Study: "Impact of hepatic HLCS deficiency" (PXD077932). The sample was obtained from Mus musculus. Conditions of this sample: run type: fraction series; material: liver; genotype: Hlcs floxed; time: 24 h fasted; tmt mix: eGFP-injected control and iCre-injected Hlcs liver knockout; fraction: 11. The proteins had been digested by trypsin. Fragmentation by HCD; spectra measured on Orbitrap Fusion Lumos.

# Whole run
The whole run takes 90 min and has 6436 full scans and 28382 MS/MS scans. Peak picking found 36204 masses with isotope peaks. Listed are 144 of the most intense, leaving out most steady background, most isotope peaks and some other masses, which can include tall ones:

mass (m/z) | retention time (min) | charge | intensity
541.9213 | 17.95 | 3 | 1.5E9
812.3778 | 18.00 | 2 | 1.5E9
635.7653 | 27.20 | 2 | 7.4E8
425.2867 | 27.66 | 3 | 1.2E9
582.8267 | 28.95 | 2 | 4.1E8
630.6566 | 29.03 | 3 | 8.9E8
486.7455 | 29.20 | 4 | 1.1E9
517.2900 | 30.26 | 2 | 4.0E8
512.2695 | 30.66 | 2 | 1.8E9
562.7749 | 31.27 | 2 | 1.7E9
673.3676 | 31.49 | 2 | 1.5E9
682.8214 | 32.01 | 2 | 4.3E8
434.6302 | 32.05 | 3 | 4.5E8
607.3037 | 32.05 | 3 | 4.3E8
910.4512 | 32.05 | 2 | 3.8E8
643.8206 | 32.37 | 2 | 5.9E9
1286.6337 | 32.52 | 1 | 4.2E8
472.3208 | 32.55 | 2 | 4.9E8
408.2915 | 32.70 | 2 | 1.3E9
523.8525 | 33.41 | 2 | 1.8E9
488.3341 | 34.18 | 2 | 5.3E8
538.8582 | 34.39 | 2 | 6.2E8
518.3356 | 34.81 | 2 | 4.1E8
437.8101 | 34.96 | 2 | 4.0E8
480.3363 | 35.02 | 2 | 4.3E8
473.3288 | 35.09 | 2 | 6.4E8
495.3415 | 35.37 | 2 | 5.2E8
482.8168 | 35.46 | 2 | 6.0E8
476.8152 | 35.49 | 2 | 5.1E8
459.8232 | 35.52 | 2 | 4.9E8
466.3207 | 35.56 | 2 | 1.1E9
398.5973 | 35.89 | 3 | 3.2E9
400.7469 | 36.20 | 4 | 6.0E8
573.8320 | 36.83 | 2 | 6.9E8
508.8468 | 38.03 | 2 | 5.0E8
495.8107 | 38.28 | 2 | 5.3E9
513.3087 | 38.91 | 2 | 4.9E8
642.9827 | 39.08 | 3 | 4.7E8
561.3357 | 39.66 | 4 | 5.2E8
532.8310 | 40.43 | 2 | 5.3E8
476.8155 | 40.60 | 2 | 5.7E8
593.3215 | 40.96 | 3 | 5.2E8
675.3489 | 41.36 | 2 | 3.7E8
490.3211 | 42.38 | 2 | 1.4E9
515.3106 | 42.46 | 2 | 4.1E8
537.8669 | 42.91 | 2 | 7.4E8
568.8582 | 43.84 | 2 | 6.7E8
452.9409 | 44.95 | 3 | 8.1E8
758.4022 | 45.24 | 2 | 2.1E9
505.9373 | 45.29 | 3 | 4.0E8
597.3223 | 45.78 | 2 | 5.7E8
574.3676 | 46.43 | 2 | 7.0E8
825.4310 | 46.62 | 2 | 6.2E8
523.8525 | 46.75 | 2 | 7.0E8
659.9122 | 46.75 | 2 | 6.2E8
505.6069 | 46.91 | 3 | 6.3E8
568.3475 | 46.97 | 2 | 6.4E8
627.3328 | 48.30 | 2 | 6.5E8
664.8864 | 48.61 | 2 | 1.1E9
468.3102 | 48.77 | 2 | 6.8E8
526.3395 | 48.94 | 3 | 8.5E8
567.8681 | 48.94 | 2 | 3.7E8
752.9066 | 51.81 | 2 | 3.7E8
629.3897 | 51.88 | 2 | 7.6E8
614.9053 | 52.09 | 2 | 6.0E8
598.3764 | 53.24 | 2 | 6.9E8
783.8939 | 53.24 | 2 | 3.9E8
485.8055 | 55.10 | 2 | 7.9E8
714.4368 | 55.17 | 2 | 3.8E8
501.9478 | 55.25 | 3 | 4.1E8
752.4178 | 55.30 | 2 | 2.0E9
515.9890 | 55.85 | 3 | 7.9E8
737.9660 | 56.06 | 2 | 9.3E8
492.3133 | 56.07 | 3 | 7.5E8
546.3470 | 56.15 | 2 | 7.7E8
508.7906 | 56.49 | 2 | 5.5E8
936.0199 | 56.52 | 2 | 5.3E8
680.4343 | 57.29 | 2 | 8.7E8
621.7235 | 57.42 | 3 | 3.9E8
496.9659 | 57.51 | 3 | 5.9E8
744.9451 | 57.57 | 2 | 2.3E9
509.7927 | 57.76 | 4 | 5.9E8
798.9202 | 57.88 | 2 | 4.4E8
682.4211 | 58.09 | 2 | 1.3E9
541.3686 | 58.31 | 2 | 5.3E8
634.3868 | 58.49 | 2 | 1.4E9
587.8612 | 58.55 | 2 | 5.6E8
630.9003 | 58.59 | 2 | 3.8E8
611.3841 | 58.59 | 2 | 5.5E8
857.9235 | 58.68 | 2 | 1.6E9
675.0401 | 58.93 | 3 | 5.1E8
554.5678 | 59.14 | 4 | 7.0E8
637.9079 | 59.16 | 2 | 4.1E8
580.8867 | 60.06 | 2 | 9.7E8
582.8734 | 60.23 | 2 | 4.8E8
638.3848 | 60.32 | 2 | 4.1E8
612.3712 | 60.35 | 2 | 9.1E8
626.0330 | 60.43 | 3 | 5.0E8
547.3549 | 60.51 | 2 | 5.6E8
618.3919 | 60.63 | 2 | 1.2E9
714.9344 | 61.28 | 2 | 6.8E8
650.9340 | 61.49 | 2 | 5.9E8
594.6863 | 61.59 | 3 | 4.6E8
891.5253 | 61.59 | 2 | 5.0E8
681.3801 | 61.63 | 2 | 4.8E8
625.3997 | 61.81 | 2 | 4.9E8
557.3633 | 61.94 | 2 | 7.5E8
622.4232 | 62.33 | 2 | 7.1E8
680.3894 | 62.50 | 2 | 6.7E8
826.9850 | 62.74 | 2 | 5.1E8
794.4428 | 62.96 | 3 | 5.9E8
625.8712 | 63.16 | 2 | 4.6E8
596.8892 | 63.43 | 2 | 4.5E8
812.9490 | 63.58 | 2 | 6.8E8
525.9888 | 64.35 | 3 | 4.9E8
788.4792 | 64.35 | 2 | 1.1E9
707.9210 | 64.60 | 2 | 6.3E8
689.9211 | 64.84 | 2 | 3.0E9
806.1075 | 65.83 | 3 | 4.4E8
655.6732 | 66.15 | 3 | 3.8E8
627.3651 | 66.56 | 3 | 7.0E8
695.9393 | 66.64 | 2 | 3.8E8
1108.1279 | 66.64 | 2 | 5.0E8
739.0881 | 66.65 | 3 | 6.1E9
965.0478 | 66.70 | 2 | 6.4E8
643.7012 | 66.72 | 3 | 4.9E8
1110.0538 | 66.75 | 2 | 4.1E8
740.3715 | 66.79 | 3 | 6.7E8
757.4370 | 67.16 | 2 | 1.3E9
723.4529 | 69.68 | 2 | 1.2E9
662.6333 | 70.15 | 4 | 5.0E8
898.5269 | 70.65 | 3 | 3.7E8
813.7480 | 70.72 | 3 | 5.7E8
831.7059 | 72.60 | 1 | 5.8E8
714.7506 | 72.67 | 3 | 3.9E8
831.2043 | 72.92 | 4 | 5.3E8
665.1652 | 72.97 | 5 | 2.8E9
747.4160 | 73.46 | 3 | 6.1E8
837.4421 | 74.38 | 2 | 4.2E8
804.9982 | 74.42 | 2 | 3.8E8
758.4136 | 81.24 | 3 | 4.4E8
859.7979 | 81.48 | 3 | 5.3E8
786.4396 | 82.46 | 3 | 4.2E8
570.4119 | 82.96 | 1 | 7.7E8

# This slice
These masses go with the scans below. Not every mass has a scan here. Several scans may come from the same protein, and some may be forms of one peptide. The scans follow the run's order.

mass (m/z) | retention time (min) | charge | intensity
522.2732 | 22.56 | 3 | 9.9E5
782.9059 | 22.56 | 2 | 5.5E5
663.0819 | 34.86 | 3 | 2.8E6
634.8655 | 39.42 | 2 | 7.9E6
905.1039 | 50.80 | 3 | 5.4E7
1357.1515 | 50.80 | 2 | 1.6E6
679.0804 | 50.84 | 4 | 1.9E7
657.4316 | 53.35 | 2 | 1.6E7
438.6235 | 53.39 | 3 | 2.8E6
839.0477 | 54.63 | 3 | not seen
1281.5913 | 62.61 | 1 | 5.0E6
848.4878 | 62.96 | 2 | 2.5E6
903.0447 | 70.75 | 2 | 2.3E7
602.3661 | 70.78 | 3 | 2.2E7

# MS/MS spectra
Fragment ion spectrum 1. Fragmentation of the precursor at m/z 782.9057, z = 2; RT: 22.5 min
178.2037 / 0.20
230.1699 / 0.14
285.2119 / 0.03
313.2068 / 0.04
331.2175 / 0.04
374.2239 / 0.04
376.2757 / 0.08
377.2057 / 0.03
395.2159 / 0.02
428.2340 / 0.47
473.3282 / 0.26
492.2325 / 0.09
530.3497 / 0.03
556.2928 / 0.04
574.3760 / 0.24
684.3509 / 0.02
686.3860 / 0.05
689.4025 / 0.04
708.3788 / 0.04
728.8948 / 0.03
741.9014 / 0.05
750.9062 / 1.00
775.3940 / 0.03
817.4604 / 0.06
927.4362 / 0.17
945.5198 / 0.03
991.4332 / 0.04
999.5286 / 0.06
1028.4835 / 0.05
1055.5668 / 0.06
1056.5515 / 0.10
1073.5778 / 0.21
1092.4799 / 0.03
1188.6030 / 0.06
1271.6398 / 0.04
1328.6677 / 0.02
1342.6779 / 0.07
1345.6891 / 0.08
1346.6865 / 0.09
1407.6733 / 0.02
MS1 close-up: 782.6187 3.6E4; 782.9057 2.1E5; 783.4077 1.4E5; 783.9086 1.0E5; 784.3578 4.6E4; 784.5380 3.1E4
Suggested sequence: [TMT6plex]-M[Oxidation]N[Deamidated]QQGADTPK[TMT6plex] (0.99)
Source protein: SEC14-like protein 2 (Sec14l2, Q99J08)
Marked peaks:
178.2037 / 0.20 n/a
230.1699 / 0.14 whole tag
285.2119 / 0.03 n/a
313.2068 / 0.04 n/a
331.2175 / 0.04 n/a
374.2239 / 0.04 n/a
376.2757 / 0.08 y1
377.2057 / 0.03 b1
395.2159 / 0.02 n/a
428.2340 / 0.47 b2-CH4SO
473.3282 / 0.26 y2
492.2325 / 0.09 b2
530.3497 / 0.03 n/a
556.2928 / 0.04 b3-CH4SO
574.3760 / 0.24 y3
684.3509 / 0.02 b4-CH4SO
686.3860 / 0.05 n/a
689.4025 / 0.04 y4
708.3788 / 0.04 n/a
728.8948 / 0.03 n/a
741.9014 / 0.05 n/a
750.9062 / 1.00 parent-CH4SO^2+
775.3940 / 0.03 n/a
817.4604 / 0.06 y6
927.4362 / 0.17 b7-CH4SO
945.5198 / 0.03 y7
991.4332 / 0.04 b7
999.5286 / 0.06 n/a
1028.4835 / 0.05 b8-CH4SO
1055.5668 / 0.06 y8-H2O
1056.5515 / 0.10 y8-NH3
1073.5778 / 0.21 y8
1092.4799 / 0.03 b8
1188.6030 / 0.06 y9
1271.6398 / 0.04 n/a
1328.6677 / 0.02 n/a
1342.6779 / 0.07 n/a
1345.6891 / 0.08 n/a
1346.6865 / 0.09 n/a
1407.6733 / 0.02 n/a

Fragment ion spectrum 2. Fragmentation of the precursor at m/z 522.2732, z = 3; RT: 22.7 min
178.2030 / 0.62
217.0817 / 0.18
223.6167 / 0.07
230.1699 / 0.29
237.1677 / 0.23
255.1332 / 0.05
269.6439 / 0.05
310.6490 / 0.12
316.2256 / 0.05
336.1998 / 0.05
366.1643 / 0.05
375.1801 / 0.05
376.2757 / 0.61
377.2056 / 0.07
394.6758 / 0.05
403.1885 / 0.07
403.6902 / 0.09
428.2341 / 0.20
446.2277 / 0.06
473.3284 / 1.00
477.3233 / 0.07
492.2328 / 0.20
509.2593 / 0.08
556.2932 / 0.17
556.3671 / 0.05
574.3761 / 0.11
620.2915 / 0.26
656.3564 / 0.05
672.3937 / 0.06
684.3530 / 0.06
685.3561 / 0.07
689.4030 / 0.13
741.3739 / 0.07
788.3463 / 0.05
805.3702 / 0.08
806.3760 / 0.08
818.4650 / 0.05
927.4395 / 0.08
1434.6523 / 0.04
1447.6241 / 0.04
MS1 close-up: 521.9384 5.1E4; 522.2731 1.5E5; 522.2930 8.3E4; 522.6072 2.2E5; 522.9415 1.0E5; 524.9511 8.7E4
Same neutral mass as scan 1, in a different charge state and at about the same time. Shared peaks include that scan's b1, b2, y1, y2, y3 and y4.
Suggested sequence: [TMT6plex]-M[Oxidation]N[Deamidated]QQGADTPK[TMT6plex] (0.99)
Source protein: SEC14-like protein 2 (Sec14l2, Q99J08)
Marked peaks:
178.2030 / 0.62 n/a
217.0817 / 0.18 DT internal
223.6167 / 0.07 n/a
230.1699 / 0.29 whole tag
237.1677 / 0.23 y2^2+
255.1332 / 0.05 n/a
269.6439 / 0.05 n/a
310.6490 / 0.12 n/a
316.2256 / 0.05 n/a
336.1998 / 0.05 y4-H2O^2+
366.1643 / 0.05 n/a
375.1801 / 0.05 n/a
376.2757 / 0.61 y1
377.2056 / 0.07 b1
394.6758 / 0.05 n/a
403.1885 / 0.07 n/a
403.6902 / 0.09 n/a
428.2341 / 0.20 b2-CH4SO
446.2277 / 0.06 n/a
473.3284 / 1.00 y2
477.3233 / 0.07 n/a
492.2328 / 0.20 b2
509.2593 / 0.08 n/a
556.2932 / 0.17 b3-CH4SO
556.3671 / 0.05 y3-H2O
574.3761 / 0.11 y3
620.2915 / 0.26 b3
656.3564 / 0.05 n/a
672.3937 / 0.06 n/a
684.3530 / 0.06 b4-CH4SO
685.3561 / 0.07 n/a
689.4030 / 0.13 y4
741.3739 / 0.07 b5-CH4SO
788.3463 / 0.05 b5-NH3
805.3702 / 0.08 b5
806.3760 / 0.08 n/a
818.4650 / 0.05 n/a
927.4395 / 0.08 b7-CH4SO
1434.6523 / 0.04 n/a
1447.6241 / 0.04 n/a

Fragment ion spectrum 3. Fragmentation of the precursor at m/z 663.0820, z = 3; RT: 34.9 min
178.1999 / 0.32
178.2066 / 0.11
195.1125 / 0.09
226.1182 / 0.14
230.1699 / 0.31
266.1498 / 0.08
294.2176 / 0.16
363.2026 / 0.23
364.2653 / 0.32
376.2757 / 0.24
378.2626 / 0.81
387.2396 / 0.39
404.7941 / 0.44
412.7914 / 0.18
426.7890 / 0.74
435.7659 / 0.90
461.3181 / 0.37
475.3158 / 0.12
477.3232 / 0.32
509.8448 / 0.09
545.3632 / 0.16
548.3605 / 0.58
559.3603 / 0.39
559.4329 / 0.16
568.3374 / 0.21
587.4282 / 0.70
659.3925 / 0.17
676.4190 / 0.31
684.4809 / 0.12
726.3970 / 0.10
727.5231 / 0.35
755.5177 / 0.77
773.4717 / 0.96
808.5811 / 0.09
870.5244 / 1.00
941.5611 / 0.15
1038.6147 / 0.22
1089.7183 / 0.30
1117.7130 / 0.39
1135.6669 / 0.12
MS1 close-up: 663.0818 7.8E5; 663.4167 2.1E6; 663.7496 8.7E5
Suggested sequence: [TMT6plex]-K[TMT6plex]PAPPPAPPQATK[TMT6plex] (0.99)
Source protein: Zinc finger CCCH domain-containing protein 18 (Zc3h18, Q0P678)
Marked peaks:
178.1999 / 0.32 n/a
178.2066 / 0.11 n/a
195.1125 / 0.09 PP internal
226.1182 / 0.14 PQ internal
230.1699 / 0.31 whole tag
266.1498 / 0.08 PAP internal
294.2176 / 0.16 b1^2+
363.2026 / 0.23 PAPP internal
364.2653 / 0.32 n/a
376.2757 / 0.24 y1
378.2626 / 0.81 b3^2+
387.2396 / 0.39 y5^2+
404.7941 / 0.44 n/a
412.7914 / 0.18 n/a
426.7890 / 0.74 b4^2+
435.7659 / 0.90 y6^2+
461.3181 / 0.37 n/a
475.3158 / 0.12 b5^2+
477.3232 / 0.32 y2
509.8448 / 0.09 n/a
545.3632 / 0.16 n/a
548.3605 / 0.58 y3
559.3603 / 0.39 b7^2+
559.4329 / 0.16 a1
568.3374 / 0.21 y9^2+
587.4282 / 0.70 b1
659.3925 / 0.17 y4-NH3
676.4190 / 0.31 y4
684.4809 / 0.12 b2
726.3970 / 0.10 n/a
727.5231 / 0.35 a3
755.5177 / 0.77 b3
773.4717 / 0.96 y5
808.5811 / 0.09 n/a
870.5244 / 1.00 y6
941.5611 / 0.15 y7
1038.6147 / 0.22 y8
1089.7183 / 0.30 a7
1117.7130 / 0.39 b7
1135.6669 / 0.12 y9

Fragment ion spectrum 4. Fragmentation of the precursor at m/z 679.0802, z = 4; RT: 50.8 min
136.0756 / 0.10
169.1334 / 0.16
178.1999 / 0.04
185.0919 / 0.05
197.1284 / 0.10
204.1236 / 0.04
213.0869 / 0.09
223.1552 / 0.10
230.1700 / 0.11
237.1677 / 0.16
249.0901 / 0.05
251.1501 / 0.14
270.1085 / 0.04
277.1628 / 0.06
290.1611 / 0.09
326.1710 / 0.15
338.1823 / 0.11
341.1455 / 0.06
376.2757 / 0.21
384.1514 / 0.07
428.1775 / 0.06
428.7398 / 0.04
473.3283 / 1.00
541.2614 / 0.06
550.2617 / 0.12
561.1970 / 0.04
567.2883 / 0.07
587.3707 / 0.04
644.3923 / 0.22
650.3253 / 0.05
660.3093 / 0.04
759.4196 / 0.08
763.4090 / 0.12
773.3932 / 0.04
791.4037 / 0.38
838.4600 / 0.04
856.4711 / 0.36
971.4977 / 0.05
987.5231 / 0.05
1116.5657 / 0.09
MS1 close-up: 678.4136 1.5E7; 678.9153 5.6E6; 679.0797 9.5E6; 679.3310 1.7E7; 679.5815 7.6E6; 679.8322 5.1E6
Suggested sequence: HISPDQLPVEYGGTM[Oxidation]TDPDGNPK[TMT6plex] (0.99)
Source protein: SEC14-like protein 2 (Sec14l2, Q99J08)
Marked peaks:
136.0756 / 0.10 imm Y
169.1334 / 0.16 PV-CO internal
178.1999 / 0.04 n/a
185.0919 / 0.05 SP internal
197.1284 / 0.10 PV internal
204.1236 / 0.04 n/a
213.0869 / 0.09 PD internal
223.1552 / 0.10 a2
230.1700 / 0.11 whole tag
237.1677 / 0.16 y2^2+
249.0901 / 0.05 TM[Oxidation] internal
251.1501 / 0.14 b2
270.1085 / 0.04 PDG internal
277.1628 / 0.06 n/a
290.1611 / 0.09 n/a
326.1710 / 0.15 PVE internal
338.1823 / 0.11 b3
341.1455 / 0.06 PDQ internal
376.2757 / 0.21 y1
384.1514 / 0.07 PDGN internal
428.1775 / 0.06 SPDQ internal
428.7398 / 0.04 y6^2+
473.3283 / 1.00 y2
541.2614 / 0.06 n/a
550.2617 / 0.12 b5
561.1970 / 0.04 n/a
567.2883 / 0.07 n/a
587.3707 / 0.04 y3
644.3923 / 0.22 y4
650.3253 / 0.05 n/a
660.3093 / 0.04 b6-H2O
759.4196 / 0.08 y5
763.4090 / 0.12 a7
773.3932 / 0.04 b7-H2O
791.4037 / 0.38 b7
838.4600 / 0.04 y6-H2O
856.4711 / 0.36 y6
971.4977 / 0.05 y7
987.5231 / 0.05 b9
1116.5657 / 0.09 b10

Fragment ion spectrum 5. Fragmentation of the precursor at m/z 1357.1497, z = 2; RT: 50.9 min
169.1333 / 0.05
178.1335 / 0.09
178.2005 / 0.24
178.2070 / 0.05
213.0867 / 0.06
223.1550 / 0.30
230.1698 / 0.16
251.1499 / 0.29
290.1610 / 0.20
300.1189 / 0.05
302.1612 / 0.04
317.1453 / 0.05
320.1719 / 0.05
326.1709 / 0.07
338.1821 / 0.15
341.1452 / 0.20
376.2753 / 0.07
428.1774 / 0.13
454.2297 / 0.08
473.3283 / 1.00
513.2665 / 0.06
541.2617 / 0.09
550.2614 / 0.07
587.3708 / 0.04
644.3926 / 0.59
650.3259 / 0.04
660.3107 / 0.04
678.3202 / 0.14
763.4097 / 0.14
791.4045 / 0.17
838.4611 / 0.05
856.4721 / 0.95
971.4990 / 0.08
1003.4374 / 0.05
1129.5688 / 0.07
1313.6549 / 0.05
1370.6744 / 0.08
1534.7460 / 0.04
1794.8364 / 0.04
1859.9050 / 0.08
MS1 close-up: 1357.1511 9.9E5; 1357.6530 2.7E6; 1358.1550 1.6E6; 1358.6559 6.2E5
Same neutral mass as scan 4, at another charge and at about the same time. Shared peaks include scan 4's b5, b7, y1, y2, y3, y4, y6 and y7.
Suggested sequence: HISPDQLPVEYGGTM[Oxidation]TDPDGNPK[TMT6plex] (0.98)
Source protein: SEC14-like protein 2 (Sec14l2, Q99J08)
Marked peaks:
169.1333 / 0.05 n/a
178.1335 / 0.09 n/a
178.2005 / 0.24 n/a
178.2070 / 0.05 n/a
213.0867 / 0.06 PD internal
223.1550 / 0.30 a2
230.1698 / 0.16 whole tag
251.1499 / 0.29 b2
290.1610 / 0.20 n/a
300.1189 / 0.05 SPD internal
302.1612 / 0.04 n/a
317.1453 / 0.05 n/a
320.1719 / 0.05 b3-H2O
326.1709 / 0.07 PVE internal
338.1821 / 0.15 b3
341.1452 / 0.20 PDQ internal
376.2753 / 0.07 y1
428.1774 / 0.13 SPDQ internal
454.2297 / 0.08 PDQL internal
473.3283 / 1.00 y2
513.2665 / 0.06 n/a
541.2617 / 0.09 n/a
550.2614 / 0.07 b5
587.3708 / 0.04 y3
644.3926 / 0.59 y4
650.3259 / 0.04 a6
660.3107 / 0.04 b6-H2O
678.3202 / 0.14 b6
763.4097 / 0.14 a7
791.4045 / 0.17 b7
838.4611 / 0.05 y6-H2O
856.4721 / 0.95 y6
971.4990 / 0.08 y7
1003.4374 / 0.05 n/a
1129.5688 / 0.07 n/a
1313.6549 / 0.05 y11-CH4SO
1370.6744 / 0.08 y12-CH4SO
1534.7460 / 0.04 n/a
1794.8364 / 0.04 n/a
1859.9050 / 0.08 n/a

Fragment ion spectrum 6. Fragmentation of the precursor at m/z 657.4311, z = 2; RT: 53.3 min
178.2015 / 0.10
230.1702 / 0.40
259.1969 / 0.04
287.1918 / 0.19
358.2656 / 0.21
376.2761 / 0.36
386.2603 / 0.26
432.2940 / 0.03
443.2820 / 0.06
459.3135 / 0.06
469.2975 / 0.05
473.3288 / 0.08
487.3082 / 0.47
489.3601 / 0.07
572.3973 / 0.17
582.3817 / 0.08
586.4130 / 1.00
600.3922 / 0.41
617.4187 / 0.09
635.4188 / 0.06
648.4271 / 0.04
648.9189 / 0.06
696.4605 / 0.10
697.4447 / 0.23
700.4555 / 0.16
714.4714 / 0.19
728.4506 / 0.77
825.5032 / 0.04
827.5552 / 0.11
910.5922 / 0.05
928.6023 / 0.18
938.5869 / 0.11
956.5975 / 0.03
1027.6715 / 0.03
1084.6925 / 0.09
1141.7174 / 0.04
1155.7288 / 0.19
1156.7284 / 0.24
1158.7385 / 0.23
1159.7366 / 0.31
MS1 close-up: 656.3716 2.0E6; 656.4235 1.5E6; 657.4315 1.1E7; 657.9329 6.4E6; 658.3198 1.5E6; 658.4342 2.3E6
Suggested sequence: [TMT6plex]-GVTIQPLK[TMT6plex] (0.99)
Source protein: Large ribosomal subunit protein uL15m (Mrpl15, Q9CPR5)
Marked peaks:
178.2015 / 0.10 n/a
230.1702 / 0.40 whole tag
259.1969 / 0.04 a1
287.1918 / 0.19 b1
358.2656 / 0.21 a2
376.2761 / 0.36 y1
386.2603 / 0.26 b2
432.2940 / 0.03 n/a
443.2820 / 0.06 n/a
459.3135 / 0.06 a3
469.2975 / 0.05 b3-H2O
473.3288 / 0.08 n/a
487.3082 / 0.47 b3
489.3601 / 0.07 y2
572.3973 / 0.17 a4
582.3817 / 0.08 b4-H2O
586.4130 / 1.00 y3
600.3922 / 0.41 b4
617.4187 / 0.09 n/a
635.4188 / 0.06 n/a
648.4271 / 0.04 parent-H2O^2+
648.9189 / 0.06 parent-NH3^2+
696.4605 / 0.10 y4-H2O
697.4447 / 0.23 y4-NH3
700.4555 / 0.16 a5
714.4714 / 0.19 y4
728.4506 / 0.77 b5
825.5032 / 0.04 b6
827.5552 / 0.11 y5
910.5922 / 0.05 y6-H2O
928.6023 / 0.18 y6
938.5869 / 0.11 b7
956.5975 / 0.03 n/a
1027.6715 / 0.03 y7
1084.6925 / 0.09 n/a
1141.7174 / 0.04 n/a
1155.7288 / 0.19 n/a
1156.7284 / 0.24 n/a
1158.7385 / 0.23 n/a
1159.7366 / 0.31 n/a

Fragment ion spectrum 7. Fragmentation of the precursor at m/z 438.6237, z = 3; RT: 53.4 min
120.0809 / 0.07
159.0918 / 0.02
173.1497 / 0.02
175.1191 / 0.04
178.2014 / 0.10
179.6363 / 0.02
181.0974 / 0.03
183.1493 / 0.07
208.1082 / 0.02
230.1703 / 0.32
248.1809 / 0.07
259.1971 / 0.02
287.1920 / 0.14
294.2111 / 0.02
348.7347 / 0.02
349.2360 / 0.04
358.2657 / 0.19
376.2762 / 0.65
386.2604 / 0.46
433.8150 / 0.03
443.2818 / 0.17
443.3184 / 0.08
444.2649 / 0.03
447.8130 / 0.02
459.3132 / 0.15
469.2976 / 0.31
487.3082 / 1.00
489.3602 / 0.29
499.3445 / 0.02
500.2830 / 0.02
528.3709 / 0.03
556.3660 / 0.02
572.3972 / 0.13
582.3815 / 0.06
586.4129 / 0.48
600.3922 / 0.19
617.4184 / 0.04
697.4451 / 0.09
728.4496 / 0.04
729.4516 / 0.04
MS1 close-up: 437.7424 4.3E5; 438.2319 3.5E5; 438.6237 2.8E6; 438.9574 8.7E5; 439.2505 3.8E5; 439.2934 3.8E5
Same neutral mass as scan 6, in a different charge state and at about the same time. Shared peaks include that scan's b1, b2, b3, b4, b5, y1, y2 and y3.
Suggested sequence: [TMT6plex]-GVTIQPLK[TMT6plex] (0.99)
Source protein: Large ribosomal subunit protein uL15m (Mrpl15, Q9CPR5)
Marked peaks:
120.0809 / 0.07 n/a
159.0918 / 0.02 n/a
173.1497 / 0.02 n/a
175.1191 / 0.04 n/a
178.2014 / 0.10 n/a
179.6363 / 0.02 n/a
181.0974 / 0.03 n/a
183.1493 / 0.07 n/a
208.1082 / 0.02 n/a
230.1703 / 0.32 whole tag
248.1809 / 0.07 n/a
259.1971 / 0.02 a1
287.1920 / 0.14 b1
294.2111 / 0.02 n/a
348.7347 / 0.02 n/a
349.2360 / 0.04 n/a
358.2657 / 0.19 a2
376.2762 / 0.65 y1
386.2604 / 0.46 b2
433.8150 / 0.03 n/a
443.2818 / 0.17 n/a
443.3184 / 0.08 n/a
444.2649 / 0.03 n/a
447.8130 / 0.02 n/a
459.3132 / 0.15 a3
469.2976 / 0.31 b3-H2O
487.3082 / 1.00 b3
489.3602 / 0.29 y2
499.3445 / 0.02 n/a
500.2830 / 0.02 n/a
528.3709 / 0.03 n/a
556.3660 / 0.02 n/a
572.3972 / 0.13 a4
582.3815 / 0.06 b4-H2O
586.4129 / 0.48 y3
600.3922 / 0.19 b4
617.4184 / 0.04 n/a
697.4451 / 0.09 y4-NH3
728.4496 / 0.04 b5
729.4516 / 0.04 n/a

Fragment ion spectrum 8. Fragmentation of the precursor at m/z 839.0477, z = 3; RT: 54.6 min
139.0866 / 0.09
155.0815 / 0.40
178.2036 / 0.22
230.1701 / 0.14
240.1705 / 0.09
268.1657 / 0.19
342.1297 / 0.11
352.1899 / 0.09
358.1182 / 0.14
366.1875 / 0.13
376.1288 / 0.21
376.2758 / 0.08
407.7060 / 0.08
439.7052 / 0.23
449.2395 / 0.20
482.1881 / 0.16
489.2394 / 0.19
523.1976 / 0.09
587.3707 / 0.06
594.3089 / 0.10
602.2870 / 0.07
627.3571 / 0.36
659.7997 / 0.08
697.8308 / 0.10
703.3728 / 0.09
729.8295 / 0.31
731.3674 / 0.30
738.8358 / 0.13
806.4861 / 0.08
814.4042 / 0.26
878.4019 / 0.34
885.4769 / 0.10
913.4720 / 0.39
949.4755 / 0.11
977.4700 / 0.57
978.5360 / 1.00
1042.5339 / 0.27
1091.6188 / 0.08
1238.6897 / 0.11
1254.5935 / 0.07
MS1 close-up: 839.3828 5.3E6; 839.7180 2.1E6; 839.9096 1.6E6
Suggested sequence: [TMT6plex]-YNSHM[Oxidation]VPEDGTLTC[Carbamidomethyl]SEPGIY (0.90)
Source protein: SEC14-like protein 2 (Sec14l2, Q99J08)
Marked peaks:
139.0866 / 0.09 n/a
155.0815 / 0.40 n/a
178.2036 / 0.22 n/a
230.1701 / 0.14 whole tag
240.1705 / 0.09 n/a
268.1657 / 0.19 PGI internal
342.1297 / 0.11 PED internal
352.1899 / 0.09 y3
358.1182 / 0.14 n/a
366.1875 / 0.13 b4^2+
376.1288 / 0.21 n/a
376.2758 / 0.08 n/a
407.7060 / 0.08 n/a
439.7052 / 0.23 b5^2+
449.2395 / 0.20 y4
482.1881 / 0.16 n/a
489.2394 / 0.19 b6^2+
523.1976 / 0.09 n/a
587.3707 / 0.06 n/a
594.3089 / 0.10 b3
602.2870 / 0.07 b8^2+
627.3571 / 0.36 n/a
659.7997 / 0.08 b9^2+
697.8308 / 0.10 n/a
703.3728 / 0.09 a4
729.8295 / 0.31 b11-H2O^2+
731.3674 / 0.30 b4
738.8358 / 0.13 b11^2+
806.4861 / 0.08 n/a
814.4042 / 0.26 b5-CH4SO
878.4019 / 0.34 b5
885.4769 / 0.10 n/a
913.4720 / 0.39 b6-CH4SO
949.4755 / 0.11 a6
977.4700 / 0.57 b6
978.5360 / 1.00 n/a
1042.5339 / 0.27 n/a
1091.6188 / 0.08 n/a
1238.6897 / 0.11 n/a
1254.5935 / 0.07 b9-CH4SO

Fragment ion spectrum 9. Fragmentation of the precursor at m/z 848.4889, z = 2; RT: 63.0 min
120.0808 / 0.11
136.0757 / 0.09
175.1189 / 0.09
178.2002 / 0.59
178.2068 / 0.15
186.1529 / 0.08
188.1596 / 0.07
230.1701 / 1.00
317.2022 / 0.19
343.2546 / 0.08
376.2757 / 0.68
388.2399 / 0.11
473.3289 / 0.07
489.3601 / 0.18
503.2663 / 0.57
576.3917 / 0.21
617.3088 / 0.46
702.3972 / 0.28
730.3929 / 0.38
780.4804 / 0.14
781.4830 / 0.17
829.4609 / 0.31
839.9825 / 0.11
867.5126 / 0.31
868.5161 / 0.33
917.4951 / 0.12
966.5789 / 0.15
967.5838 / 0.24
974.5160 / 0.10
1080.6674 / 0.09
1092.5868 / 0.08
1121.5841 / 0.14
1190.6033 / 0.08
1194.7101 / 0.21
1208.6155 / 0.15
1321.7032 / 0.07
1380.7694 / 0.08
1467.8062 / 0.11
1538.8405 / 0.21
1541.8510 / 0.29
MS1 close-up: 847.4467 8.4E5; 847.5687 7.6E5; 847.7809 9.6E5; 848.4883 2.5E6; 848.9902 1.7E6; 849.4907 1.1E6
Suggested sequence: [TMT6plex]-SADNLVSGFSLK[TMT6plex] (0.99)
Source protein: Plasma kallikrein (Klkb1, P26262)
Marked peaks:
120.0808 / 0.11 imm F
136.0757 / 0.09 n/a
175.1189 / 0.09 n/a
178.2002 / 0.59 n/a
178.2068 / 0.15 n/a
186.1529 / 0.08 n/a
188.1596 / 0.07 n/a
230.1701 / 1.00 whole tag
317.2022 / 0.19 b1
343.2546 / 0.08 n/a
376.2757 / 0.68 y1
388.2399 / 0.11 b2
473.3289 / 0.07 n/a
489.3601 / 0.18 y2
503.2663 / 0.57 b3
576.3917 / 0.21 y3
617.3088 / 0.46 b4
702.3972 / 0.28 a5
730.3929 / 0.38 b5
780.4804 / 0.14 y5
781.4830 / 0.17 n/a
829.4609 / 0.31 b6
839.9825 / 0.11 n/a
867.5126 / 0.31 y6
868.5161 / 0.33 y6 M+1
917.4951 / 0.12 n/a
966.5789 / 0.15 y7
967.5838 / 0.24 n/a
974.5160 / 0.10 n/a
1080.6674 / 0.09 n/a
1092.5868 / 0.08 n/a
1121.5841 / 0.14 n/a
1190.6033 / 0.08 n/a
1194.7101 / 0.21 n/a
1208.6155 / 0.15 n/a
1321.7032 / 0.07 n/a
1380.7694 / 0.08 n/a
1467.8062 / 0.11 n/a
1538.8405 / 0.21 n/a
1541.8510 / 0.29 n/a

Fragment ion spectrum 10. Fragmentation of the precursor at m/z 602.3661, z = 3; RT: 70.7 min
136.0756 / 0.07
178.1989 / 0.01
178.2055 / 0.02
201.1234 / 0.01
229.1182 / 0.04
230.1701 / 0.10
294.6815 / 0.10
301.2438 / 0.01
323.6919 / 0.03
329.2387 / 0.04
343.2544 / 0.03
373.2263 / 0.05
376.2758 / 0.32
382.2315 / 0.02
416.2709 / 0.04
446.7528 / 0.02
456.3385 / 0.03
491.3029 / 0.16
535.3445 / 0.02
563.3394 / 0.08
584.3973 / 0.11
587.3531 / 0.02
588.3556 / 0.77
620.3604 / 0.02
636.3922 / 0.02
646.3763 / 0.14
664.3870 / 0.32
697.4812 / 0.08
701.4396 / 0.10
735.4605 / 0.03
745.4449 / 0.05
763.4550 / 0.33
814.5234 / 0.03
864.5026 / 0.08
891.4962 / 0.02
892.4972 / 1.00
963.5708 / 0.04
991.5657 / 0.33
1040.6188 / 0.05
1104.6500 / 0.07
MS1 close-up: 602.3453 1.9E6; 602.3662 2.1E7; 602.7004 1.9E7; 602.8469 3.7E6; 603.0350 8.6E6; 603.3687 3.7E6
Suggested sequence: [TMT6plex]-VSFTVEVLLPDK[TMT6plex] (0.99)
Source protein: SEC14-like protein 2 (Sec14l2, Q99J08)
Marked peaks:
136.0756 / 0.07 n/a
178.1989 / 0.01 n/a
178.2055 / 0.02 n/a
201.1234 / 0.01 TV internal
229.1182 / 0.04 VE internal
230.1701 / 0.10 whole tag
294.6815 / 0.10 y3^2+
301.2438 / 0.01 a1
323.6919 / 0.03 n/a
329.2387 / 0.04 b1
343.2544 / 0.03 n/a
373.2263 / 0.05 n/a
376.2758 / 0.32 y1
382.2315 / 0.02 n/a
416.2709 / 0.04 b2
446.7528 / 0.02 n/a
456.3385 / 0.03 n/a
491.3029 / 0.16 y2
535.3445 / 0.02 a3
563.3394 / 0.08 b3
584.3973 / 0.11 n/a
587.3531 / 0.02 n/a
588.3556 / 0.77 y3
620.3604 / 0.02 n/a
636.3922 / 0.02 a4
646.3763 / 0.14 b4-H2O
664.3870 / 0.32 b4
697.4812 / 0.08 n/a
701.4396 / 0.10 y4
735.4605 / 0.03 a5
745.4449 / 0.05 b5-H2O
763.4550 / 0.33 b5
814.5234 / 0.03 y5
864.5026 / 0.08 a6
891.4962 / 0.02 n/a
892.4972 / 1.00 b6
963.5708 / 0.04 a7
991.5657 / 0.33 b7
1040.6188 / 0.05 n/a
1104.6500 / 0.07 b8

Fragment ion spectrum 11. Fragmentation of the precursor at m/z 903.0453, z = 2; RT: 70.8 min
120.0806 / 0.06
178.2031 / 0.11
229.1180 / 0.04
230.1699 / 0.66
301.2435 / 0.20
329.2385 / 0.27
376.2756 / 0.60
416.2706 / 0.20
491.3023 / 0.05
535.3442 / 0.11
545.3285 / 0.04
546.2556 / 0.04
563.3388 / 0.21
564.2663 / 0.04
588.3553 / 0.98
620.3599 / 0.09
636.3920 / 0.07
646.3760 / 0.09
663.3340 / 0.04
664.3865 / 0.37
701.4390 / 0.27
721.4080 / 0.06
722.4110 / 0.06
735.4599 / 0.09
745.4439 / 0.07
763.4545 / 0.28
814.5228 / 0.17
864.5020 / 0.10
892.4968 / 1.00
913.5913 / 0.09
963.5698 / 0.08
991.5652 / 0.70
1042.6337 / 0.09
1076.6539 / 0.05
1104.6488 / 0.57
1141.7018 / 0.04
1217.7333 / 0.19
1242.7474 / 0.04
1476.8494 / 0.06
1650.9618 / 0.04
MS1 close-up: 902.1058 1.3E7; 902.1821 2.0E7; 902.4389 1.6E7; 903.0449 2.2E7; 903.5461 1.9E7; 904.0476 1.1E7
The same neutral mass as scan 10, at another charge and at about the same time. Shared peaks include that scan's b6, b7, b8, y1, y2, y3, y4 and y5.
Suggested sequence: [TMT6plex]-VSFTVEVLLPDK[TMT6plex] (0.99)
Source protein: SEC14-like protein 2 (Sec14l2, Q99J08)
Marked peaks:
120.0806 / 0.06 imm F
178.2031 / 0.11 n/a
229.1180 / 0.04 VE internal
230.1699 / 0.66 whole tag
301.2435 / 0.20 a1
329.2385 / 0.27 b1
376.2756 / 0.60 y1
416.2706 / 0.20 b2
491.3023 / 0.05 y2
535.3442 / 0.11 a3
545.3285 / 0.04 b3-H2O
546.2556 / 0.04 n/a
563.3388 / 0.21 b3
564.2663 / 0.04 n/a
588.3553 / 0.98 y3
620.3599 / 0.09 n/a
636.3920 / 0.07 a4
646.3760 / 0.09 b4-H2O
663.3340 / 0.04 n/a
664.3865 / 0.37 b4
701.4390 / 0.27 y4
721.4080 / 0.06 n/a
722.4110 / 0.06 n/a
735.4599 / 0.09 a5
745.4439 / 0.07 b5-H2O
763.4545 / 0.28 b5
814.5228 / 0.17 y5
864.5020 / 0.10 a6
892.4968 / 1.00 b6
913.5913 / 0.09 y6
963.5698 / 0.08 a7
991.5652 / 0.70 b7
1042.6337 / 0.09 y7
1076.6539 / 0.05 a8
1104.6488 / 0.57 b8
1141.7018 / 0.04 y8
1217.7333 / 0.19 b9
1242.7474 / 0.04 y9
1476.8494 / 0.06 y11
1650.9618 / 0.04 n/a

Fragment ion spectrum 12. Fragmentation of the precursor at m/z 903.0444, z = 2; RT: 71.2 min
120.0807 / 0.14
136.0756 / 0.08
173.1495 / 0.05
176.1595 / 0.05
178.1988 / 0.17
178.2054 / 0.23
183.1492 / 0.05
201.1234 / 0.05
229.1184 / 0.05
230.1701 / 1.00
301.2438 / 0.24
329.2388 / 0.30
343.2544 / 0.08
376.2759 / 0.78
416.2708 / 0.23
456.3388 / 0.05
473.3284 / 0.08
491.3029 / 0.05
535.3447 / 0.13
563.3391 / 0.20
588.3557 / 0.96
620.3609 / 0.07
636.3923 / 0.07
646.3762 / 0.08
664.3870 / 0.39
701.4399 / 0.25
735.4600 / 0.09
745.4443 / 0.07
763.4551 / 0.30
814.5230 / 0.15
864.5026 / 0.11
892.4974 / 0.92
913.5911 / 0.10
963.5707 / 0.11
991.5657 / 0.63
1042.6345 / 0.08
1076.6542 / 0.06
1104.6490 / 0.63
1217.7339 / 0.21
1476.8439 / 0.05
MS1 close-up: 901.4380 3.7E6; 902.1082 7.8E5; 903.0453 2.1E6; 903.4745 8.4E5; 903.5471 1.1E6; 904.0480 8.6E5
Same precursor as scan 11 and at about the same time. Shared peaks include scan 11's y1, y2, y3, y4, y5, y6, y7 and y11.
Suggested sequence: [TMT6plex]-VSFTVEVLLPDK[TMT6plex] (0.99)
Source protein: SEC14-like protein 2 (Sec14l2, Q99J08)
Marked peaks:
120.0807 / 0.14 imm F
136.0756 / 0.08 n/a
173.1495 / 0.05 n/a
176.1595 / 0.05 n/a
178.1988 / 0.17 n/a
178.2054 / 0.23 n/a
183.1492 / 0.05 n/a
201.1234 / 0.05 TV internal
229.1184 / 0.05 VE internal
230.1701 / 1.00 whole tag
301.2438 / 0.24 a1
329.2388 / 0.30 b1
343.2544 / 0.08 n/a
376.2759 / 0.78 y1
416.2708 / 0.23 b2
456.3388 / 0.05 n/a
473.3284 / 0.08 n/a
491.3029 / 0.05 y2
535.3447 / 0.13 a3
563.3391 / 0.20 b3
588.3557 / 0.96 y3
620.3609 / 0.07 n/a
636.3923 / 0.07 a4
646.3762 / 0.08 b4-H2O
664.3870 / 0.39 b4
701.4399 / 0.25 y4
735.4600 / 0.09 a5
745.4443 / 0.07 b5-H2O
763.4551 / 0.30 b5
814.5230 / 0.15 y5
864.5026 / 0.11 a6
892.4974 / 0.92 b6
913.5911 / 0.10 y6
963.5707 / 0.11 a7
991.5657 / 0.63 b7
1042.6345 / 0.08 y7
1076.6542 / 0.06 a8
1104.6490 / 0.63 b8
1217.7339 / 0.21 b9
1476.8439 / 0.05 y11

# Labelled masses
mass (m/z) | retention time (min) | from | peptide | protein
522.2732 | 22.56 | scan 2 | [TMT6plex]-M[Oxidation]N[Deamidated]QQGADTPK[TMT6plex] | Sec14l2
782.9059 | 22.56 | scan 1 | [TMT6plex]-M[Oxidation]N[Deamidated]QQGADTPK[TMT6plex] | Sec14l2
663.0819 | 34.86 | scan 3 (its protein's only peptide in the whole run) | [TMT6plex]-K[TMT6plex]PAPPPAPPQATK[TMT6plex] | Zc3h18 (rests on one peptide)
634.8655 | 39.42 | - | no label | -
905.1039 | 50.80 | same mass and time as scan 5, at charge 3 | HISPDQLPVEYGGTM[Oxidation]TDPDGNPK[TMT6plex] | Sec14l2
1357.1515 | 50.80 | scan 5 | HISPDQLPVEYGGTM[Oxidation]TDPDGNPK[TMT6plex] | Sec14l2
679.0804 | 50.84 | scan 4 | HISPDQLPVEYGGTM[Oxidation]TDPDGNPK[TMT6plex] | Sec14l2
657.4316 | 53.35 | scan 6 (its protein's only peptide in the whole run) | [TMT6plex]-GVTIQPLK[TMT6plex] | Mrpl15 (rests on one peptide)
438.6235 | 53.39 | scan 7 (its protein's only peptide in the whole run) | [TMT6plex]-GVTIQPLK[TMT6plex] | Mrpl15 (rests on one peptide)
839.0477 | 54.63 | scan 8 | [TMT6plex]-YNSHM[Oxidation]VPEDGTLTC[Carbamidomethyl]SEPGIY | Sec14l2
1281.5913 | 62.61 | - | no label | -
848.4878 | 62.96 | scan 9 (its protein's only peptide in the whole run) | [TMT6plex]-SADNLVSGFSLK[TMT6plex] | Klkb1 (rests on one peptide)
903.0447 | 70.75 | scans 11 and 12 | [TMT6plex]-VSFTVEVLLPDK[TMT6plex] | Sec14l2
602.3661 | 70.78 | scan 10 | [TMT6plex]-VSFTVEVLLPDK[TMT6plex] | Sec14l2

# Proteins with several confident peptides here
- Scans 1, 2, 4, 5, 8, 10, 11 and 12: 4 peptides of SEC14-like protein 2 (Sec14l2, Q99J08). These scans cover residues 231-253, 342-361, 377-388 and 394-403 of its 403 residues.